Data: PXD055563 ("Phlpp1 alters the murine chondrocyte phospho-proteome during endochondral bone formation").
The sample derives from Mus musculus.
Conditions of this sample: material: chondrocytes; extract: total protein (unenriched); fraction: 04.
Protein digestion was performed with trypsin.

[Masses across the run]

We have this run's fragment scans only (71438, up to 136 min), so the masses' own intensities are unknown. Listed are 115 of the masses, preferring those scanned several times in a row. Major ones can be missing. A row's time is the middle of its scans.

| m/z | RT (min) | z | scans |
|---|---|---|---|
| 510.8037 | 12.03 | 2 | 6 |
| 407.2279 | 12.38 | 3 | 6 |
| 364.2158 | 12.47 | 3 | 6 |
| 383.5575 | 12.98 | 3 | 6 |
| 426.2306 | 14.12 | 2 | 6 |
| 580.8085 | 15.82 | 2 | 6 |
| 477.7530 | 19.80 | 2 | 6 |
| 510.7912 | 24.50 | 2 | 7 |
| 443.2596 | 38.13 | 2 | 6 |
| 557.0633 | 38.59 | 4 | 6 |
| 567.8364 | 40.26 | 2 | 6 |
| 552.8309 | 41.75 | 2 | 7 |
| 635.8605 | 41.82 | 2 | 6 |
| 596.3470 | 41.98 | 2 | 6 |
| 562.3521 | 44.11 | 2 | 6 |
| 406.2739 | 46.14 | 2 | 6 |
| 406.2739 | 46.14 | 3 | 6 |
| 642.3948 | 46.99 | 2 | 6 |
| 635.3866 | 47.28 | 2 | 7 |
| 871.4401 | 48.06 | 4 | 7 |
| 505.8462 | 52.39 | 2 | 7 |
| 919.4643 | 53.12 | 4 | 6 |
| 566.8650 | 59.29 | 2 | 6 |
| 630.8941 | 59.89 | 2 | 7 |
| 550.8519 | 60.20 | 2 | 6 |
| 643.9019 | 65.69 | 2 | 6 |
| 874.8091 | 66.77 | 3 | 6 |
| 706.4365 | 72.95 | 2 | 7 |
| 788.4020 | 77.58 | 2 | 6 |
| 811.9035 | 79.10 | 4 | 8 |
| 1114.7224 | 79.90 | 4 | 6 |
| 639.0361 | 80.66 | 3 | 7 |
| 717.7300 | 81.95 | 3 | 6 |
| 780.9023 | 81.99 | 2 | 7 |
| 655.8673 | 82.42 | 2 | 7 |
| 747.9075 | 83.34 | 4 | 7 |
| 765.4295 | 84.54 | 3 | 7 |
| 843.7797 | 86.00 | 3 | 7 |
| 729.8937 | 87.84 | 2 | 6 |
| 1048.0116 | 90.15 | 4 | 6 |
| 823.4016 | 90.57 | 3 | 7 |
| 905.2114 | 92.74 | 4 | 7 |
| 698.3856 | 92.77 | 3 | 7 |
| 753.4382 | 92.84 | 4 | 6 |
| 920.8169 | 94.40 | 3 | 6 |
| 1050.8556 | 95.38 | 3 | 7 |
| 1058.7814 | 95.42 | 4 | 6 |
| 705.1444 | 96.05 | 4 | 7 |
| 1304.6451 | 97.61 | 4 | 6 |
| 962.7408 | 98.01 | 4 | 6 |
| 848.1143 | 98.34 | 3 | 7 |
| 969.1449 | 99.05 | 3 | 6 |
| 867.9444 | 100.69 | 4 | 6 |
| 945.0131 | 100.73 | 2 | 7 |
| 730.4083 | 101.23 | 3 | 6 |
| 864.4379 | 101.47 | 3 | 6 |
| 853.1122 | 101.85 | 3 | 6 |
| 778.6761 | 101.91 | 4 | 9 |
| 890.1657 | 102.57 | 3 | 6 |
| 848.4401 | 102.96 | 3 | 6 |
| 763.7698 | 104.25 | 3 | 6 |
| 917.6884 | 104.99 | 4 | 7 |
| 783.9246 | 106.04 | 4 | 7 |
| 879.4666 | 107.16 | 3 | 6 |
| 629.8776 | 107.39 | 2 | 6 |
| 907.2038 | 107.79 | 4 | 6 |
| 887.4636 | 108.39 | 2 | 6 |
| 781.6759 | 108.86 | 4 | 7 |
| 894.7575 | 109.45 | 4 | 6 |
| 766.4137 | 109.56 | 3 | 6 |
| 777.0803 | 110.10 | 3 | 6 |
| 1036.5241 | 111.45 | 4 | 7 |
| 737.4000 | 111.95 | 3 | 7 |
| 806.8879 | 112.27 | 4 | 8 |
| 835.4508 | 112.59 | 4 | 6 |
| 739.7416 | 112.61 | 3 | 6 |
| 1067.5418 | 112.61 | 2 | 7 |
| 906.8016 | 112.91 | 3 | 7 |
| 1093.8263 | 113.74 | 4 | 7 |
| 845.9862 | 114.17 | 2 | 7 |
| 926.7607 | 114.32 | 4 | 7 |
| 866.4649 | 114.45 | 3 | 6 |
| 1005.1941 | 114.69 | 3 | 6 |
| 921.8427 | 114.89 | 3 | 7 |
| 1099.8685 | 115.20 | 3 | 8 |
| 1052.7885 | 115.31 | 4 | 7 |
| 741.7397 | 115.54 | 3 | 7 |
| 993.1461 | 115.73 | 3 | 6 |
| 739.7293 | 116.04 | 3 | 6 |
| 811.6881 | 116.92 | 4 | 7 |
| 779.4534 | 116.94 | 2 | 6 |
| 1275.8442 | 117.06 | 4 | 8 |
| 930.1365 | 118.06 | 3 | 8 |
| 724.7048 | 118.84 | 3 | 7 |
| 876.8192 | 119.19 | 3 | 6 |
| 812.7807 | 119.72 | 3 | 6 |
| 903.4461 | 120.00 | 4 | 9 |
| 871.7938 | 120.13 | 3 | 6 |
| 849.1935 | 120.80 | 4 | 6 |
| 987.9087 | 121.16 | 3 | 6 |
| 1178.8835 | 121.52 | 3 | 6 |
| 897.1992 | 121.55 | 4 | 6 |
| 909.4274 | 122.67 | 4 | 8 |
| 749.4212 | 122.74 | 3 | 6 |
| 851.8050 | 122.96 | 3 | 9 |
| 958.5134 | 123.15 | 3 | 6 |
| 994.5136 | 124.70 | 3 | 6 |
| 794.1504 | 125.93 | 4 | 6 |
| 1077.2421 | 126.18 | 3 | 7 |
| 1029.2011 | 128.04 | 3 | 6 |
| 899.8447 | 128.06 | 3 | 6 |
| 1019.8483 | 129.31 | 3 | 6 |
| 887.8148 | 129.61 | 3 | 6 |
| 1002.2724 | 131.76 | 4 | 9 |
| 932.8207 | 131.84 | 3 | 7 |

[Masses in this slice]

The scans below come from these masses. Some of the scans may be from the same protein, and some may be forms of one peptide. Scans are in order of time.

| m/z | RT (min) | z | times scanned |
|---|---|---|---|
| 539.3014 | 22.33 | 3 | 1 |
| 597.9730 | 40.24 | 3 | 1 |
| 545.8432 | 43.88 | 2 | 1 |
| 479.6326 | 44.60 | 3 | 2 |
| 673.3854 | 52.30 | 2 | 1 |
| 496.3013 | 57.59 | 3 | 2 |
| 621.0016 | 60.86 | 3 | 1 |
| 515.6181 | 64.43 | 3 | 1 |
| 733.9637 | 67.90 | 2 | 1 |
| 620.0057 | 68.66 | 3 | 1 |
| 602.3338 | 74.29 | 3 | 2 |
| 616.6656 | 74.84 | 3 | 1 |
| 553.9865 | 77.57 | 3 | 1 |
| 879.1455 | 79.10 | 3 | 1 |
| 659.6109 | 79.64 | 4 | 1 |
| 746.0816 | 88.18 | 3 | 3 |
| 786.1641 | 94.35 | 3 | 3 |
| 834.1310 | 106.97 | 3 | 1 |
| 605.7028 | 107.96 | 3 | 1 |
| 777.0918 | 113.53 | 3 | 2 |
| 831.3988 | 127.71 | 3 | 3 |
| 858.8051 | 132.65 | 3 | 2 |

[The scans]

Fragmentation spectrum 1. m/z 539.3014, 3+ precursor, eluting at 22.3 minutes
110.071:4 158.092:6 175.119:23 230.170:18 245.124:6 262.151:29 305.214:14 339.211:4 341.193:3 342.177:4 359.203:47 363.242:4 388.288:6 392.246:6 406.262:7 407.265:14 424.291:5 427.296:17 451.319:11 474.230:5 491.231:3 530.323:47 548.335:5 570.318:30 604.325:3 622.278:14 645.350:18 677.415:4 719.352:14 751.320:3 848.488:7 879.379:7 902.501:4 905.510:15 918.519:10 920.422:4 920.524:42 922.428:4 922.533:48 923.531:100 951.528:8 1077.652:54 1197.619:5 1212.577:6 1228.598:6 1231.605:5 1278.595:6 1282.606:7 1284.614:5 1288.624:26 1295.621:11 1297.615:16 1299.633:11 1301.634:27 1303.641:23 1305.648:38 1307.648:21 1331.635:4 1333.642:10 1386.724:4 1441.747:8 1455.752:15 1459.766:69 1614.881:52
Suggested sequence: [TMTpro]-K[TMTpro]QESSGESR
Confidence: probable
From: Eukaryotic translation initiation factor 3 subunit C (Eif3c, Q8R1B4)
Matched peaks: y2 (262.151), y1 (175.119), tag ion (305.214), y6 (622.278), y8 (879.379), y1-NH3 (158.092), y2-NH3 (245.124), y7 (751.320)

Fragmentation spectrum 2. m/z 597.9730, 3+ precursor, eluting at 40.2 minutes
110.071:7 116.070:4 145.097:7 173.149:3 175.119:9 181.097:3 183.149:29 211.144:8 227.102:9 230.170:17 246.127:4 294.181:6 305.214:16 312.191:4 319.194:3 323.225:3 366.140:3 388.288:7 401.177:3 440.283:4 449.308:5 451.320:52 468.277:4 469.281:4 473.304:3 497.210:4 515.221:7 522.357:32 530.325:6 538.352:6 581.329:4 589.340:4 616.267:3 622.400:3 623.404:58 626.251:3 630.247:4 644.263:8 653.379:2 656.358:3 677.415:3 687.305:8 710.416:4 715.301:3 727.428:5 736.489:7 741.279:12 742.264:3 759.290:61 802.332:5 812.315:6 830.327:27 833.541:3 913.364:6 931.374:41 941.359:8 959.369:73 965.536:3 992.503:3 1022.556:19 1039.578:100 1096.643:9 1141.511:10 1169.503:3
Suggested sequence: EDRNEDAEPITAK[TMTpro]
Confidence: secure
From: Protein enabled homolog (Enah, Q03173)
Matched peaks: b8 (959.369), b6 (759.290), y3 (623.404), y1 (451.320), a8 (931.374), y2 (522.357), int(PI-CO) (183.149), b7 (830.327), tag ion (305.214), b6-H2O (741.279), a10 (1141.511), int(EP) (227.102), int(PI) (211.144), b8-H2O (941.359), b5 (644.263), y4 (736.489), b4 (515.221), b7-H2O (812.315), int(PIT-H2O) (294.181), a7 (802.332), int(PIT) (312.191), b4-H2O (497.210), b6-NH3 (742.264), a5 (616.267), y5 (833.541), b5-H2O (626.251), b3 (401.177), b10 (1169.503)

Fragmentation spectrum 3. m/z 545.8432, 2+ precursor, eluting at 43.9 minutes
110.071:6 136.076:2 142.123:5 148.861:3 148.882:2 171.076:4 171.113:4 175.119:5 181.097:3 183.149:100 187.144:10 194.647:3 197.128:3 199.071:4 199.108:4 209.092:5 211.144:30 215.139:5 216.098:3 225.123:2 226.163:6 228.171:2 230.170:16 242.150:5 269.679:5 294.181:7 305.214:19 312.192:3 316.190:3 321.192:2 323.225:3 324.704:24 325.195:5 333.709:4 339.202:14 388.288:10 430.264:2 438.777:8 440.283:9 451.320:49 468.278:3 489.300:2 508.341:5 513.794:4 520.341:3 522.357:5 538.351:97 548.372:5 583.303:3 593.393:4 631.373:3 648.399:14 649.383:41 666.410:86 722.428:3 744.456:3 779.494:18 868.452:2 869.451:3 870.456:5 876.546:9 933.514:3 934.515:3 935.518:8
Suggested sequence: unknown

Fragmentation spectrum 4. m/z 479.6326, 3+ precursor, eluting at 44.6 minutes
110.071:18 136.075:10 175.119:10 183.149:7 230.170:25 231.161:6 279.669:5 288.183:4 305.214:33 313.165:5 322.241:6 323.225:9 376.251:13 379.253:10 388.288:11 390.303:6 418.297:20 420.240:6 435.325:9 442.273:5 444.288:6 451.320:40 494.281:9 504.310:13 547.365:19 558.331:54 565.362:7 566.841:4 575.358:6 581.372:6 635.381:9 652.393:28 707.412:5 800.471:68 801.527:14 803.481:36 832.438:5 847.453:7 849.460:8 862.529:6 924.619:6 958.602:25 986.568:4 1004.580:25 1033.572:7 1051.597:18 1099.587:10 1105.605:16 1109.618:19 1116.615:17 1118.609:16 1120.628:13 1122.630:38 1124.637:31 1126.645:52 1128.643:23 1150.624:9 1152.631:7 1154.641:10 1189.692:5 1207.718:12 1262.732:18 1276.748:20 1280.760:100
Suggested sequence: [TMTpro]-RNPLSNK[TMTpro]
Confidence: secure
From: Dehydrogenase/reductase SDR family member 4 (Dhrs4, Q99LB2)
Matched peaks: b2-NH3 (558.331), y1 (451.320), tag ion (305.214), y3 (652.393), a2 (547.365), y2 (565.362), b1 2+ (231.161), y5 (862.529), b2 (575.358), b2-NH3 2+ (279.669), b2 2+ (288.183), b6 (986.568)

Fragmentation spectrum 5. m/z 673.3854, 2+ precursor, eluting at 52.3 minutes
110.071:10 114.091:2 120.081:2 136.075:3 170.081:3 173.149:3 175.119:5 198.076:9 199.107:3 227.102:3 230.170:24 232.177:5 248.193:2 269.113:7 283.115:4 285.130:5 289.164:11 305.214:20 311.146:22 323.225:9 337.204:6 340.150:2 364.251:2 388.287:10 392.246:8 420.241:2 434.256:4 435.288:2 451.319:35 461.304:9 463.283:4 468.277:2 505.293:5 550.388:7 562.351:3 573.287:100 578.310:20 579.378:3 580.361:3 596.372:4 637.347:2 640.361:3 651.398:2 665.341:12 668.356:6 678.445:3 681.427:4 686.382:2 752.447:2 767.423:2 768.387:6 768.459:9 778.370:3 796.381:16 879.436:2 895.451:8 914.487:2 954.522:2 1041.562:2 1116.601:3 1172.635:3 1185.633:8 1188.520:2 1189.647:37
Suggested sequence: [TMTpro]-SADSMVK[TMTpro]
Confidence: secure
From: Zinc finger protein 638 (Znf638, Q61464)
Matched peaks: y1 (451.319), b3 (578.310), tag ion (305.214), b5 (796.381), b4 (665.341), y4 (768.459), b1 (392.246), b6 (895.451), y2 (550.388), a5 (768.387), b2 (463.283), y3 (681.427), b5-H2O (778.370), a1 (364.251), a4 (637.347), a2 (435.288), y6 (954.522)

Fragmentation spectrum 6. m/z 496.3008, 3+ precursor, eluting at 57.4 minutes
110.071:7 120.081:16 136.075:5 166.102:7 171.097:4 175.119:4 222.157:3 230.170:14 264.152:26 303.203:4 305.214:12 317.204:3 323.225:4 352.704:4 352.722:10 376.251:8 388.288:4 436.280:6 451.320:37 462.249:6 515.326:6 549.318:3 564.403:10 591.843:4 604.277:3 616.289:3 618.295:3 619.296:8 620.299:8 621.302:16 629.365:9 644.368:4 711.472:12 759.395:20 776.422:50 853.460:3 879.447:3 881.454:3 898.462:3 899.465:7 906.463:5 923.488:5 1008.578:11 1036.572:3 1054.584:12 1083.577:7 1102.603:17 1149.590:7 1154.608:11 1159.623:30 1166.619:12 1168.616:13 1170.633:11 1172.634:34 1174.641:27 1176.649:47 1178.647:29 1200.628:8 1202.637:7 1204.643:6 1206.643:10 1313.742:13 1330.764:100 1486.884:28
Suggested sequence: [TMTpro]-AREDFIK[TMTpro]
Confidence: probable
From: Dehydrogenase/reductase SDR family member 4 (Dhrs4, Q99LB2)
Matched peaks: b4 (776.422), y1 (451.320), precursor (1486.884), b4-NH3 (759.395), imm F (120.081), tag ion (305.214), y3 (711.472), a6 (1008.578), y2 (564.403), b1 (376.251), b5 2+ (462.249), b2-NH3 (515.326), b5-NH3 (906.463), b5 (923.488), b3-NH3 (644.368), b6 (1036.572)

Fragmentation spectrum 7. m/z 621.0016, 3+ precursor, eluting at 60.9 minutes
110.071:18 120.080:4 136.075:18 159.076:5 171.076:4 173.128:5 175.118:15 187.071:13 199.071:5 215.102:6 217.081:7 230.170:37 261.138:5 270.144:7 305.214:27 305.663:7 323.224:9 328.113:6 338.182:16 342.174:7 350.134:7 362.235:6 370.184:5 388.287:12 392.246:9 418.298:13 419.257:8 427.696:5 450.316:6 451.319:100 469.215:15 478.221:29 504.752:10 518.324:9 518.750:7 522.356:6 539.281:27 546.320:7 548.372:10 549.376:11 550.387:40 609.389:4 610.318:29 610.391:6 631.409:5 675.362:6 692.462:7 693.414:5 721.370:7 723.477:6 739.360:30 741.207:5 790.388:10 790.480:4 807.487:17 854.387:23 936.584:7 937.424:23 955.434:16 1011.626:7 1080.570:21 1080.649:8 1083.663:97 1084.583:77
Suggested sequence: [TMTpro]-SM[Oxidation]AEDTVDAAVK[TMTpro]
Confidence: secure
From: Glycerol-3-phosphate dehydrogenase, mitochondrial (Gpd2, Q64521)
Matched peaks: y1 (451.319), y2 (550.387), b4 (739.360), b3 (610.318), tag ion (305.214), b2 (539.281), b5 (854.387), b6-H2O (937.424), y5 (807.487), b6 (955.434), b5-CH4SO (790.388), b1 (392.246), y4 (692.462), b3-CH4SO (546.320), b4-CH4SO (675.362)

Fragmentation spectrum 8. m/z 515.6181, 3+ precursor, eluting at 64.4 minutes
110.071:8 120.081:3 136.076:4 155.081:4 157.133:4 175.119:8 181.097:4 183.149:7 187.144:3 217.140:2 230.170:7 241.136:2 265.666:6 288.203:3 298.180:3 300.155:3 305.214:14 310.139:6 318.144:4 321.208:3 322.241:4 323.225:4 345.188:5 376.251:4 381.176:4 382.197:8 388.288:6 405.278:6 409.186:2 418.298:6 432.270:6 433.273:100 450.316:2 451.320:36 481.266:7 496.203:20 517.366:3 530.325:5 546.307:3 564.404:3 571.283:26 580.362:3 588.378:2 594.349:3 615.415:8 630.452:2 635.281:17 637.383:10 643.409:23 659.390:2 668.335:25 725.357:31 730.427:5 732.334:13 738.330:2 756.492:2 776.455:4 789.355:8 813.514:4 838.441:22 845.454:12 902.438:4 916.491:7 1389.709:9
Suggested sequence: [TMTpro]-QPLLGPPESM[Oxidation]R
Confidence: secure
From: Eukaryotic translation initiation factor 3 subunit C (Eif3c, Q8R1B4)
Matched peaks: b1 (433.273), y7-CH4SO (725.357), y5-CH4SO (571.283), y6-CH4SO (668.335), b3 (643.409), y8-CH4SO (838.441), y5 (635.281), tag ion (305.214), y6 (732.334), y1 (175.119), y7 (789.355), a3 (615.415), a1 (405.278), b2 (530.325), y3-CH4SO (345.188), int(GPPE) (381.176), b5 (813.514), y5 2+ (318.144), y8 (902.438), b4 (756.492), y3 (409.186)

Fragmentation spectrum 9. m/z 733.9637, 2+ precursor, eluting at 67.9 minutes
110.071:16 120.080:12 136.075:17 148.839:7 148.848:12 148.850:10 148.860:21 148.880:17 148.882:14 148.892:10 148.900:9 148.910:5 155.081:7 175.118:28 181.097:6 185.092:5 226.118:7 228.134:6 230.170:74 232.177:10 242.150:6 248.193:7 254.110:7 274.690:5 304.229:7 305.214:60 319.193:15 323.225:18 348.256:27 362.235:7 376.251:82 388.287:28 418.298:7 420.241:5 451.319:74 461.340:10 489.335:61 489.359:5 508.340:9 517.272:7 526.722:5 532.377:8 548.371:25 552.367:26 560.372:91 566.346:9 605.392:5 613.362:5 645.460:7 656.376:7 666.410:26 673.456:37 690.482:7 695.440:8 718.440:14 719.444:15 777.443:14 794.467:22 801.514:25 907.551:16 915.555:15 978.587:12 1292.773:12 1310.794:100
Suggested sequence: [TMTpro]-ALALQNTK[TMTpro]
Confidence: secure
From: Zinc finger protein 638 (Znf638, Q61464)
Matched peaks: b3 (560.372), b1 (376.251), y1 (451.319), b2 (489.335), tag ion (305.214), b4 (673.456), a1 (348.256), y2 (552.367), y3 (666.410), b5 (801.514), y4 (794.467), y5 (907.551), b6 (915.555), y4-NH3 (777.443), y6 (978.587), a2 (461.340), a3 (532.377), a4 (645.460), int(LQ) (242.150)

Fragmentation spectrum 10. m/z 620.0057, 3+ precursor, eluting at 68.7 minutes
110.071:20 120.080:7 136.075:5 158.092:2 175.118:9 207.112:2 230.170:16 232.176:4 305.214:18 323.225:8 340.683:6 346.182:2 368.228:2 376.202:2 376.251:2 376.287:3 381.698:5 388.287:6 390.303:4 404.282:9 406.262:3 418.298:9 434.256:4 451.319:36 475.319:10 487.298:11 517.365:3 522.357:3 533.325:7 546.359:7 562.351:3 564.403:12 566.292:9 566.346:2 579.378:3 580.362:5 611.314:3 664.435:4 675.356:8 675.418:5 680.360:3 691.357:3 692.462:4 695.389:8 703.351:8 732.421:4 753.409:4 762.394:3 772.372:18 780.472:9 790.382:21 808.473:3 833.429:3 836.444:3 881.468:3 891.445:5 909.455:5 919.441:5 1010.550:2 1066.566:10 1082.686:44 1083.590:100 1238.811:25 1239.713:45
Suggested sequence: [TMTpro]-TC[Carbamidomethyl]HSFIIN[Deamidated]EK[TMTpro]
Confidence: secure
From: Eukaryotic translation initiation factor 3 subunit C (Eif3c, Q8R1B4)
Matched peaks: y1 (451.319), b4 (790.382), imm H (110.071), tag ion (305.214), b4-H2O (772.372), b2 (566.292), b3 (703.351), y3 (695.389), a3 (675.356), imm F (120.080), b5-H2O (919.441), y2 (580.362), y2-H2O (562.351), y4 (808.473), b1 (406.262)

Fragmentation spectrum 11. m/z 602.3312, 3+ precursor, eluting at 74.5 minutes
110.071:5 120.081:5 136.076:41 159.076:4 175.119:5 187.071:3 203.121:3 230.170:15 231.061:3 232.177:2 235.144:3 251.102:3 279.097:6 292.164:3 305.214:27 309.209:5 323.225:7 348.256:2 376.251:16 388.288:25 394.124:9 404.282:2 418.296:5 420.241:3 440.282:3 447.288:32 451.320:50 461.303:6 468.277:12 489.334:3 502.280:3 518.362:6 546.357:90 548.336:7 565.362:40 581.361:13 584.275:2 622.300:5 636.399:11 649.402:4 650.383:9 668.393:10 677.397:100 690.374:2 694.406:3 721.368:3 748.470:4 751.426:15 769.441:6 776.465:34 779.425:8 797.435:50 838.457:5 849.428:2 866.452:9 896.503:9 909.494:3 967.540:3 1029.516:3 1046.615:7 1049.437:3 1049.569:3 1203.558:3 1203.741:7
Suggested sequence: [TMTpro]-AAVMVYDDANK[TMTpro]
Confidence: secure
From: Protein enabled homolog (Enah, Q03173)
Matched peaks: b4 (677.397), b3 (546.357), y1 (451.320), imm Y (136.076), y2 (565.362), b5 (776.465), b2 (447.288), tag ion (305.214), b1 (376.251), y4 (751.426), y3 (636.399), int(YDD) (394.124), y5 (866.452), y2-NH3 (548.336), int(YD) (279.097), a3 (518.362), a5 (748.470), int(DA-CO) (159.076), a4 (649.402), y6 (1029.516), int(YD-CO) (251.102), int(DA) (187.071), int(DD) (231.061), a1 (348.256), y5-NH3 (849.428)
Another precursor seems to contribute: [TMTpro]-YLSEVASGENK[TMTpro] (3+, m/z 602.34): b2 (581.361), b3 (668.393), y3 (694.406), b4 (797.435), y5 (838.457), b5 (896.503), y6 (909.494), b6 (967.540)

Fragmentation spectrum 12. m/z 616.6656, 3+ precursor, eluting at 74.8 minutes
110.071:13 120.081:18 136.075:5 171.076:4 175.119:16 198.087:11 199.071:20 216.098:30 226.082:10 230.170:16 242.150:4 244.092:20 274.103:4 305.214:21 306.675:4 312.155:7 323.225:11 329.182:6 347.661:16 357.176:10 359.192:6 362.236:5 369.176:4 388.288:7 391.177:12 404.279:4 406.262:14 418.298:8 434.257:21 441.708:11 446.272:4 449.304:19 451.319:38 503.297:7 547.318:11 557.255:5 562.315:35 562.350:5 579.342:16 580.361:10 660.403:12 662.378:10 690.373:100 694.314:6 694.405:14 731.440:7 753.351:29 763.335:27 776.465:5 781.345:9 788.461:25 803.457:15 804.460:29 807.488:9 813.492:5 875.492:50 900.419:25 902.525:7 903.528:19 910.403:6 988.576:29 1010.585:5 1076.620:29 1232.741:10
Relative to scan 10, the neutral mass is about 10.02 Da lighter. Shared peaks include that scan's b1, y1 and y2.
Suggested sequence: [TMTpro]-TC[Trioxidation]HSFIINEK[TMTpro]
Confidence: probable
From: Eukaryotic translation initiation factor 3 subunit C (Eif3c, Q8R1B4)
Matched peaks: y1 (451.319), a4 (753.351), b4-H2O (763.335), tag ion (305.214), imm F (120.081), b3 2+ (347.661), y3 (694.405), b1 (406.262), imm H (110.071), b4 2+ (391.177), int(INE) (357.176), y2 (580.361), b4 (781.345), y4 (807.488), b3 (694.314), b5-H2O (910.403), y2-H2O (562.350), b2 (557.255)

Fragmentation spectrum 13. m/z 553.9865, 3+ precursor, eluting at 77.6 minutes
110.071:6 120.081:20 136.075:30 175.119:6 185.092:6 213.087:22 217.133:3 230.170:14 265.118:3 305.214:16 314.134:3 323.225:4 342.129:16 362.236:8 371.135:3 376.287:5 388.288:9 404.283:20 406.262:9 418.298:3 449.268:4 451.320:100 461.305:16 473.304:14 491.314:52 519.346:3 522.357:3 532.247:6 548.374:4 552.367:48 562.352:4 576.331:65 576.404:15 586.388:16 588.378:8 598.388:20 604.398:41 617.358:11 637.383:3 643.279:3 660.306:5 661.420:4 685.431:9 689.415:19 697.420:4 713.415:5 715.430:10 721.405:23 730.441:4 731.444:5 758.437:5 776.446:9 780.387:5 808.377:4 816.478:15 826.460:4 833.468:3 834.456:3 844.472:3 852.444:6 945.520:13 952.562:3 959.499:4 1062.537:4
Suggested sequence: [TMTpro]-VSIPDEYTK[TMTpro]
Confidence: secure
From: DNA helicase B (Helb, Q6NVF4)
Matched peaks: y1 (451.320), b2 (491.314), y2 (552.367), b3 (604.398), imm Y (136.075), int(PD) (213.087), b1 (404.283), tag ion (305.214), b3-H2O (586.388), int(PDE) (342.129), a3 (576.404), b5 (816.478), b2-H2O (473.304), b6 (945.520), y3 (715.430), int(PD-CO) (185.092), a1 (376.287), y4-H2O (826.460), y3-H2O (697.420), y5 (959.499), y4 (844.472), int(YT) (265.118)
Another precursor seems to contribute: [TMTpro]-TISDMFQNQDR (3+, m/z 553.61): y1 (175.119), b2 (519.346), y4 (532.247), y5 (660.306), b4 (721.405), b5 (852.444)

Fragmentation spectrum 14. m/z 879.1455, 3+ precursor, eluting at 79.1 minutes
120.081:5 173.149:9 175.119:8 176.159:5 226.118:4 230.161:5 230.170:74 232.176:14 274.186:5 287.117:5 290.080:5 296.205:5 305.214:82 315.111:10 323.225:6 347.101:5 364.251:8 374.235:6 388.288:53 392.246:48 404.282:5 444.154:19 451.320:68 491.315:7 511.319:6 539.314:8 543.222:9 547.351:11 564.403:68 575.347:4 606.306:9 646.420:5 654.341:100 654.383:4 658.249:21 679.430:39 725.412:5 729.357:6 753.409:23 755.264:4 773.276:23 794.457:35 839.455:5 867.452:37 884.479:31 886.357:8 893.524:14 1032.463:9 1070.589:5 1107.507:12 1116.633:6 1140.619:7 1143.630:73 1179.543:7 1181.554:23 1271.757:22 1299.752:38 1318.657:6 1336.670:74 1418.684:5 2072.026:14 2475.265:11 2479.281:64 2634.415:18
Suggested sequence: [TMTpro]-SFDVNK[TMTpro]PGC[Carbamidomethyl]EVDDLK[TMTpro]
Confidence: secure
From: Eukaryotic translation initiation factor 2 subunit 3, X-linked (Eif2s3x, Q9Z0N1) (or a close relative)
Matched peaks: b3 (654.341), tag ion (305.214), y9 (1336.670), y1 (451.320), y2 (564.403), b1 (392.246), y3 (679.430), b6 (1299.752), b5 (867.452), y4 (794.457), b4 (753.409), a6 (1271.757), int(PGC[Carbamidomethyl]EVD) (658.249), int(PGC[Carbamidomethyl]E) (444.154), y5 (893.524), b13 (2072.026), int(NK[TMTpro]) (547.351), int(PGC[Carbamidomethyl]) (315.111), int(PGC[Carbamidomethyl]EV) (543.222), a1 (364.251), b2 (539.314), a2 (511.319), y9-H2O (1318.657), int(VNK[TMTpro]) (646.420), int(C[Carbamidomethyl]E) (290.080), a4 (725.412), a5 (839.455), imm F (120.081), int(GC[Carbamidomethyl]E) (347.101)

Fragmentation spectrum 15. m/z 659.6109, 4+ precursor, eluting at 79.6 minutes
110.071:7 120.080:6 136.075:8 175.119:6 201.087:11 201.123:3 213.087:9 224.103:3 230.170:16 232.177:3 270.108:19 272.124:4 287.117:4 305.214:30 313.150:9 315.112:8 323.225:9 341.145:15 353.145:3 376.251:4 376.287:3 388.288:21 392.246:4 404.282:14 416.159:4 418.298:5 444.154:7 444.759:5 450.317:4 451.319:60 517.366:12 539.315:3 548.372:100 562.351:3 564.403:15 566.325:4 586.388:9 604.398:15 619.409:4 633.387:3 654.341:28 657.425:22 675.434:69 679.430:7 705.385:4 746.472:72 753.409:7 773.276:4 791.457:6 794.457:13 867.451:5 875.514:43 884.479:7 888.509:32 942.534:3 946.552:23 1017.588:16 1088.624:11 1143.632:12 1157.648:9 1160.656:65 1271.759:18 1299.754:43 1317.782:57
The same neutral mass as scan 14, in a different charge state. Shared peaks include that scan's b3, b4, b5, b6, y1, y2, y3 and y4.
Suggested sequence: [TMTpro]-SFDVNK[TMTpro]PGC[Carbamidomethyl]EVDDLK[TMTpro]
Confidence: secure
From: Eukaryotic translation initiation factor 2 subunit 3, X-linked (Eif2s3x, Q9Z0N1) (or a close relative)
Matched peaks: y1 (451.319), b6 (1299.754), y5-H2O (875.514), tag ion (305.214), b3 (654.341), a6 (1271.759), y2 (564.403), y4 (794.457), int(PGC[Carbamidomethyl]) (315.112), int(PGC[Carbamidomethyl]E) (444.154), y3 (679.430), b4 (753.409), imm F (120.080), b5 (867.451), b1 (392.246), b2 (539.315)

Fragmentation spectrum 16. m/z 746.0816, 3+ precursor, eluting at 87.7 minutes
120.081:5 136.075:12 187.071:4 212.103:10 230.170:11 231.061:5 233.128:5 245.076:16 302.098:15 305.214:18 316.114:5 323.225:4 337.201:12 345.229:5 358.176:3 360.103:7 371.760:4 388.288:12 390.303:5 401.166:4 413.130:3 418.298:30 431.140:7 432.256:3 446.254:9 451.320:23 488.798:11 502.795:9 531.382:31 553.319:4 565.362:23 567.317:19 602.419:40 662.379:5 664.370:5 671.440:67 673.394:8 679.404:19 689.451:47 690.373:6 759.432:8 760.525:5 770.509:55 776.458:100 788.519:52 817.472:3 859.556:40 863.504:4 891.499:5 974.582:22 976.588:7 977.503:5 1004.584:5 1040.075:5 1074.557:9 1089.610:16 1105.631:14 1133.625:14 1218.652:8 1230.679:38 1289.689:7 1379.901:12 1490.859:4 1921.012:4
Suggested sequence: unknown

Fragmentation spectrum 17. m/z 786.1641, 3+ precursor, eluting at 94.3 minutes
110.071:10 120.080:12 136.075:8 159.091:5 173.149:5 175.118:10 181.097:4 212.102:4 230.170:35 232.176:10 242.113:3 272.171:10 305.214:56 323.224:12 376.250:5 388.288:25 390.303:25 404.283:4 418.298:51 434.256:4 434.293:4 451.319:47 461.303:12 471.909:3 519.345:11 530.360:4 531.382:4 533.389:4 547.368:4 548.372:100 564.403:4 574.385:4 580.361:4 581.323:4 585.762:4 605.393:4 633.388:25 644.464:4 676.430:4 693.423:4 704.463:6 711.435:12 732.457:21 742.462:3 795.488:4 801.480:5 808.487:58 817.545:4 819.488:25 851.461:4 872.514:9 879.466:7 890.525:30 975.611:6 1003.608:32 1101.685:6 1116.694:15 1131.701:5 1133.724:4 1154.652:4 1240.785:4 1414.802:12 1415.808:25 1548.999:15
Suggested sequence: [TMTpro]-ITNVSAIIK[TMTpro]PYPK[TMTpro]
Confidence: secure
From: Phosphatidylinositol 4-kinase alpha (Pi4ka, E9Q3L2)
Matched peaks: y2 (548.372), y4 (808.487), tag ion (305.214), b1 (418.298), y1 (451.319), b7 (1003.608), b6 (890.525), b3 (633.388), b5 (819.488), a1 (390.303), b4 (732.457), b8 (1116.694), b9 (1548.999), y3 (711.435), b2 (519.345), b6-H2O (872.514), imm Y (136.075), a4 (704.463), a7 (975.611), b5-H2O (801.480), y5 (1240.785), a3 (605.393), y1-NH3 (434.293), y3-H2O (693.423), y2-H2O (530.360)

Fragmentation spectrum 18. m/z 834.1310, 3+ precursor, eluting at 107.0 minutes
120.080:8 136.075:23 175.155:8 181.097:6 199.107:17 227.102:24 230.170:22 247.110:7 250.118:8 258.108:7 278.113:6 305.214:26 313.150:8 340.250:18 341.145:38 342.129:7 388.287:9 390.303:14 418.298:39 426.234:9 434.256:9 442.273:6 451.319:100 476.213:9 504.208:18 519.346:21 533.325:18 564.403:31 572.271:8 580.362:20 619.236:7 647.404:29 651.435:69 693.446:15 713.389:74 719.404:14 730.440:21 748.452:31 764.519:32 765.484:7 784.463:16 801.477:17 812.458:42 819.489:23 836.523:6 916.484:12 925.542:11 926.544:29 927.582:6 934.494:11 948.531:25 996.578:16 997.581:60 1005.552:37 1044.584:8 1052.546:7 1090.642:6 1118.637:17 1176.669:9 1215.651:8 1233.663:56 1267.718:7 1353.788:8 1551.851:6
Suggested sequence: [TMTpro]-ITQTAEGLDPENYLSIK[TMTpro]
Confidence: secure
From: Nidogen-2 (Nid2, O88322)
Matched peaks: y1 (451.319), y3 (651.435), b9 (1233.663), b1 (418.298), int(PEN) (341.145), b7 (1005.552), y4 (764.519), y2 (564.403), b4 (748.452), b3 (647.404), tag ion (305.214), b6 (948.531), int(PE) (227.102), b5 (819.489), imm Y (136.075), b2 (519.346), b4-H2O (730.440), int(PENY) (504.208), b8 (1118.637), int(PE-CO) (199.107), b5-H2O (801.477), a1 (390.303), b9-H2O (1215.651), int(NY-CO) (250.118), int(AEG) (258.108), y8 (1267.718), int(DPE) (342.129), int(NY) (278.113), a8 (1090.642), y5 (927.582)
Another precursor seems to contribute: [TMTpro]-GHVDVLAPTVQELAALEK[TMTpro] (3+, m/z 833.49): y2 (580.362), y3 (693.446), b4 (713.389), b5 (812.458), b6 (925.542), b7 (996.578)

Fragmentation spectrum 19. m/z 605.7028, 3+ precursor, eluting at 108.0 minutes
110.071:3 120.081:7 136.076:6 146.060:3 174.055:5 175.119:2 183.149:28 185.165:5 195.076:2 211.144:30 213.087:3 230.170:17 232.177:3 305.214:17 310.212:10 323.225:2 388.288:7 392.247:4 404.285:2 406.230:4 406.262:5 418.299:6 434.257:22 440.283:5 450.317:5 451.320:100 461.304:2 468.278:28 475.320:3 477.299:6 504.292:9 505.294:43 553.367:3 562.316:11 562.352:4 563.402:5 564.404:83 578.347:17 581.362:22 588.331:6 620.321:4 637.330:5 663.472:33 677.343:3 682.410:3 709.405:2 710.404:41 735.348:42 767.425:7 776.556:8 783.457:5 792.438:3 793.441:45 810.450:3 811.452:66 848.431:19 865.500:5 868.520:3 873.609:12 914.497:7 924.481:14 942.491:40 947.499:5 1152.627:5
Suggested sequence: [TMTpro]-YIETMPLVIK[TMTpro]
Confidence: secure
From: Zinc finger protein 638 (Znf638, Q61464)
Matched peaks: y1 (451.320), y2 (564.404), b4 (811.452), b4-H2O (793.441), b3 (710.404), b5 (942.491), y3 (663.472), int(PL) (211.144), b1 (468.278), int(PL-CO) (183.149), b2 (581.362), tag ion (305.214), b5-H2O (924.481), y5 (873.609), int(PLV) (310.212), y4 (776.556), a5 (914.497), imm Y (136.076), a1 (440.283), b7 (1152.627), a4 (783.457), a3 (682.410), a2 (553.367)

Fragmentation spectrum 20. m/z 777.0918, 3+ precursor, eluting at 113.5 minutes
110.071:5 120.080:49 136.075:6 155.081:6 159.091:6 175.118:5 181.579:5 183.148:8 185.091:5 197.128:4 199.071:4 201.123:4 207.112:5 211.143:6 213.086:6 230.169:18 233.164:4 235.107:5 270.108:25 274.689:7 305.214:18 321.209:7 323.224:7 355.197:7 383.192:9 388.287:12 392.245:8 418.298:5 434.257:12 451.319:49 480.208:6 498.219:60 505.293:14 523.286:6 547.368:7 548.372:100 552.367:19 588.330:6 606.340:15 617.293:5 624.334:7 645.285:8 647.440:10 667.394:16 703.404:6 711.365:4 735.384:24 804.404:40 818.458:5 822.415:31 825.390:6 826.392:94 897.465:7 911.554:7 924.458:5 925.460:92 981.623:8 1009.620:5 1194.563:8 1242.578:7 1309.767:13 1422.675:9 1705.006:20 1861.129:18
Suggested sequence: [TMTpro]-SMTSDVPGDLDFLVPK[TMTpro]
Confidence: secure
From: Zinc finger protein 638 (Znf638, Q61464)
Matched peaks: y2 (548.372), b5 (826.392), b6 (925.460), int(PGDLD) (498.219), imm F (120.080), y1 (451.319), int(PGD) (270.108), tag ion (305.214), y3 (647.440), int(PGDL) (383.192), b11 (1422.675), b1 (392.245), int(PGDLDF) (645.285), b9 (1194.563), a6 (897.465), y2 2+ (274.689), b3 (624.334), b2 (523.286), int(PG) (155.081), b4 (711.365), int(VP) (197.128)

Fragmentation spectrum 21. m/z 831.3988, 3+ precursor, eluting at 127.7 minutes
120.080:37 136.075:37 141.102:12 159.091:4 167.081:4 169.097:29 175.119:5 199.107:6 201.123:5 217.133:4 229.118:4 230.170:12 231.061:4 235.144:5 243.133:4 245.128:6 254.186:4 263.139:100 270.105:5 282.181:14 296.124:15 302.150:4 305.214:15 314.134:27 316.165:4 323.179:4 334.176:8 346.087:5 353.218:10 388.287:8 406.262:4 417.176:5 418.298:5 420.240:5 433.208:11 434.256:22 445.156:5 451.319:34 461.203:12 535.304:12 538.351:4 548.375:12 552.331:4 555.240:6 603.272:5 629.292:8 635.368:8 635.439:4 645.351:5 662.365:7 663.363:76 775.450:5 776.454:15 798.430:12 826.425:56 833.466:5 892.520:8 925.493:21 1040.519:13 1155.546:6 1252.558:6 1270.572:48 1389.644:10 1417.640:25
Suggested sequence: [TMTpro]-ETQYVDDDFPTDFPAIAPF
Confidence: secure
From: Nidogen-2 (Nid2, O88322)
Matched peaks: y2 (263.139), b3 (663.363), b4 (826.425), b8 (1270.572), imm Y (136.075), imm F (120.080), int(PA) (169.097), int(PTD) (314.134), b9 (1417.640), b1 (434.256), b5 (925.493), tag ion (305.214), int(PTD-H2O) (296.124), int(PAI) (282.181), b6 (1040.519), a4 (798.430), int(DFPT) (461.203), int(PA-CO) (141.102), b2 (535.304), a9 (1389.644), int(PAIA) (353.218), y3 (334.176), int(PTDFPA) (629.292), a3 (635.368), y2-H2O (245.128), b7 (1155.546), int(PT) (199.107), b8-H2O (1252.558), int(DDD) (346.087), b3-H2O (645.351), int(VDDD) (445.156), int(DD) (231.061), y3-H2O (316.165), a1 (406.262)

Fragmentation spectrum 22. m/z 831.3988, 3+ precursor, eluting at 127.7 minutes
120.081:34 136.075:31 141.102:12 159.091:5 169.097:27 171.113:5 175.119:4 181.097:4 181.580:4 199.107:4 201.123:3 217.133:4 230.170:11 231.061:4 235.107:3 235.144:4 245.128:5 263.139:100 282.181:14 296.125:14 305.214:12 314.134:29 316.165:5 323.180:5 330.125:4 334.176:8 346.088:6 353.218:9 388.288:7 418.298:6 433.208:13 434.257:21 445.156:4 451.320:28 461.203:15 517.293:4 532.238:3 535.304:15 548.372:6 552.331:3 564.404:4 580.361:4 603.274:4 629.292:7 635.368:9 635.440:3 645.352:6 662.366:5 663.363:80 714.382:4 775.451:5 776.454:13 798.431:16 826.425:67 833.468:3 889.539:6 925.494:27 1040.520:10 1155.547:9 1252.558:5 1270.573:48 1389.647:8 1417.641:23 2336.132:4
The same precursor as scan 21 and at about the same time. Shared peaks include scan 21's b4, b5, b6, b7, b8, b9, y2 and y3.
Suggested sequence: [TMTpro]-ETQYVDDDFPTDFPAIAPF
Confidence: secure
From: Nidogen-2 (Nid2, O88322)
Matched peaks: y2 (263.139), b3 (663.363), b4 (826.425), b8 (1270.573), imm F (120.081), imm Y (136.075), int(PTD) (314.134), b5 (925.494), int(PA) (169.097), b9 (1417.641), b1 (434.257), a4 (798.431), b2 (535.304), int(DFPT) (461.203), int(PAI) (282.181), int(PTD-H2O) (296.125), tag ion (305.214), int(PA-CO) (141.102), b6 (1040.520), a3 (635.368), int(PAIA) (353.218), b7 (1155.547), a9 (1389.647), y3 (334.176), int(PTDFPA) (629.292), int(DDD) (346.088), b3-H2O (645.352), int(PT-CO) (171.113), y2-H2O (245.128), b8-H2O (1252.558), y3-H2O (316.165), int(DD) (231.061), int(VDDD) (445.156), int(PT) (199.107), int(PT-H2O) (181.097), b2-H2O (517.293)

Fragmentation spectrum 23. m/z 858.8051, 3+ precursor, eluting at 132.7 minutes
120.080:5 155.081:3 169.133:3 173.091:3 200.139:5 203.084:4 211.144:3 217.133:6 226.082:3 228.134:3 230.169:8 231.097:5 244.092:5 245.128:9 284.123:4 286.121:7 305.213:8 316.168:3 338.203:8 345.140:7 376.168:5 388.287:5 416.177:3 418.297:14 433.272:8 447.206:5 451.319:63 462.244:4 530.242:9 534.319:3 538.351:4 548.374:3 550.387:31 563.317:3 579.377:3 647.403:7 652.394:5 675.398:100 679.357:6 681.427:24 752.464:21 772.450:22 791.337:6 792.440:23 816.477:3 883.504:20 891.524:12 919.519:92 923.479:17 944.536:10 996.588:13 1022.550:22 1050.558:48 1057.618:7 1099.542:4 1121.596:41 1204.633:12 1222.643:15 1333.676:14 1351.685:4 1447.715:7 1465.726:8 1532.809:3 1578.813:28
Suggested sequence: [TMTpro]-QELPFMATENIIMAMVK[TMTpro]
Confidence: secure
From: Adenylosuccinate lyase (Adsl, P54822)
Matched peaks: b3 (675.398), b5 (919.519), y1 (451.319), b6 (1050.558), b7 (1121.596), y2 (550.387), b11 (1578.813), y3 (681.427), b4 (772.450), y4 (752.464), y5 (883.504), b8 (1222.643), b9-H2O (1333.676), y6 (996.588), b8-H2O (1204.633), a5 (891.524), int(PF) (245.128), b1 (433.272), tag ion (305.213), b10 (1465.726), int(TEN) (345.140), a3 (647.403), b10-H2O (1447.715), int(PF-CO) (217.133), int(TE) (231.097), int(NI-CO) (200.139), int(EN) (244.092), imm F (120.080), int(PFMA) (447.206), int(PFM) (376.168), int(MA) (203.084), b9 (1351.685), int(IMA) (316.168), int(EN-H2O) (226.082), int(LP) (211.144), int(NI) (228.134), int(ATEN) (416.177), a2 (534.319), int(AT-H2O) (155.081), int(AT) (173.091)

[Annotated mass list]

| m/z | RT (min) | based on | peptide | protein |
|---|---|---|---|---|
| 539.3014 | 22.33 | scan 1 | [TMTpro]-K[TMTpro]QESSGESR | Eif3c |
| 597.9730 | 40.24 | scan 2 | EDRNEDAEPITAK[TMTpro] | Enah |
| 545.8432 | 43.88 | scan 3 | unlabelled | - |
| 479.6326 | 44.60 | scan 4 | [TMTpro]-RNPLSNK[TMTpro] | Dhrs4 |
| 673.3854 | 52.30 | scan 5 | [TMTpro]-SADSMVK[TMTpro] | Znf638 |
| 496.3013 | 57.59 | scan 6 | [TMTpro]-AREDFIK[TMTpro] | Dhrs4 |
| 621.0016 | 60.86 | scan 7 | [TMTpro]-SM[Oxidation]AEDTVDAAVK[TMTpro] | Gpd2 |
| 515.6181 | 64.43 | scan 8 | [TMTpro]-QPLLGPPESM[Oxidation]R | Eif3c |
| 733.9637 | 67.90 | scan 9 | [TMTpro]-ALALQNTK[TMTpro] | Znf638 |
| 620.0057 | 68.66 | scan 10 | [TMTpro]-TC[Carbamidomethyl]HSFIIN[Deamidated]EK[TMTpro] | Eif3c |
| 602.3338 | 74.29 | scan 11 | [TMTpro]-AAVMVYDDANK[TMTpro] | Enah |
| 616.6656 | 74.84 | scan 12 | [TMTpro]-TC[Trioxidation]HSFIINEK[TMTpro] | Eif3c |
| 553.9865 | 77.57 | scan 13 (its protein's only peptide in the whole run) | [TMTpro]-VSIPDEYTK[TMTpro] | Helb (rests on one peptide) |
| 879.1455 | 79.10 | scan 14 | [TMTpro]-SFDVNK[TMTpro]PGC[Carbamidomethyl]EVDDLK[TMTpro] | Eif2s3x (or a close relative) |
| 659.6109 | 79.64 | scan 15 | [TMTpro]-SFDVNK[TMTpro]PGC[Carbamidomethyl]EVDDLK[TMTpro] | Eif2s3x (or a close relative) |
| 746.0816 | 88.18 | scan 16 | unlabelled | - |
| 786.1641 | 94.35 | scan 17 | [TMTpro]-ITNVSAIIK[TMTpro]PYPK[TMTpro] | Pi4ka |
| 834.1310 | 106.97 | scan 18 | [TMTpro]-ITQTAEGLDPENYLSIK[TMTpro] | Nid2 |
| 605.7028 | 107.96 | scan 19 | [TMTpro]-YIETMPLVIK[TMTpro] | Znf638 |
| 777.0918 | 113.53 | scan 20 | [TMTpro]-SMTSDVPGDLDFLVPK[TMTpro] | Znf638 |
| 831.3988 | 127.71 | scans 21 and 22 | [TMTpro]-ETQYVDDDFPTDFPAIAPF | Nid2 |
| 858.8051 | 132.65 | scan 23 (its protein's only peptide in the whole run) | [TMTpro]-QELPFMATENIIMAMVK[TMTpro] | Adsl (rests on one peptide) |

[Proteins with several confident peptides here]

- Scans 1, 8, 10 and 12: 3 peptides of Eukaryotic translation initiation factor 3 subunit C (Eif3c, Q8R1B4). These scans cover residues 200-208, 722-732 and 749-758 of its 911 residues.
- Scans 2 and 11: 2 peptides of Protein enabled homolog (Enah, Q03173). These scans cover residues 11-21 and 703-715 of its 802 residues.
- Scans 4 and 6: 2 peptides of Dehydrogenase/reductase SDR family member 4 (Dhrs4, Q99LB2). These scans cover residues 28-34 and 229-235 of its 279 residues.
- Scans 5, 9, 19 and 20: 4 peptides of Zinc finger protein 638 (Znf638, Q61464). These scans cover residues 731-740, 949-955, 1506-1513 and 1892-1907 of its 1960 residues.
- Scans 18, 21 and 22: 2 peptides of Nidogen-2 (Nid2, O88322). These scans cover residues 91-109 and 652-668 of its 1403 residues.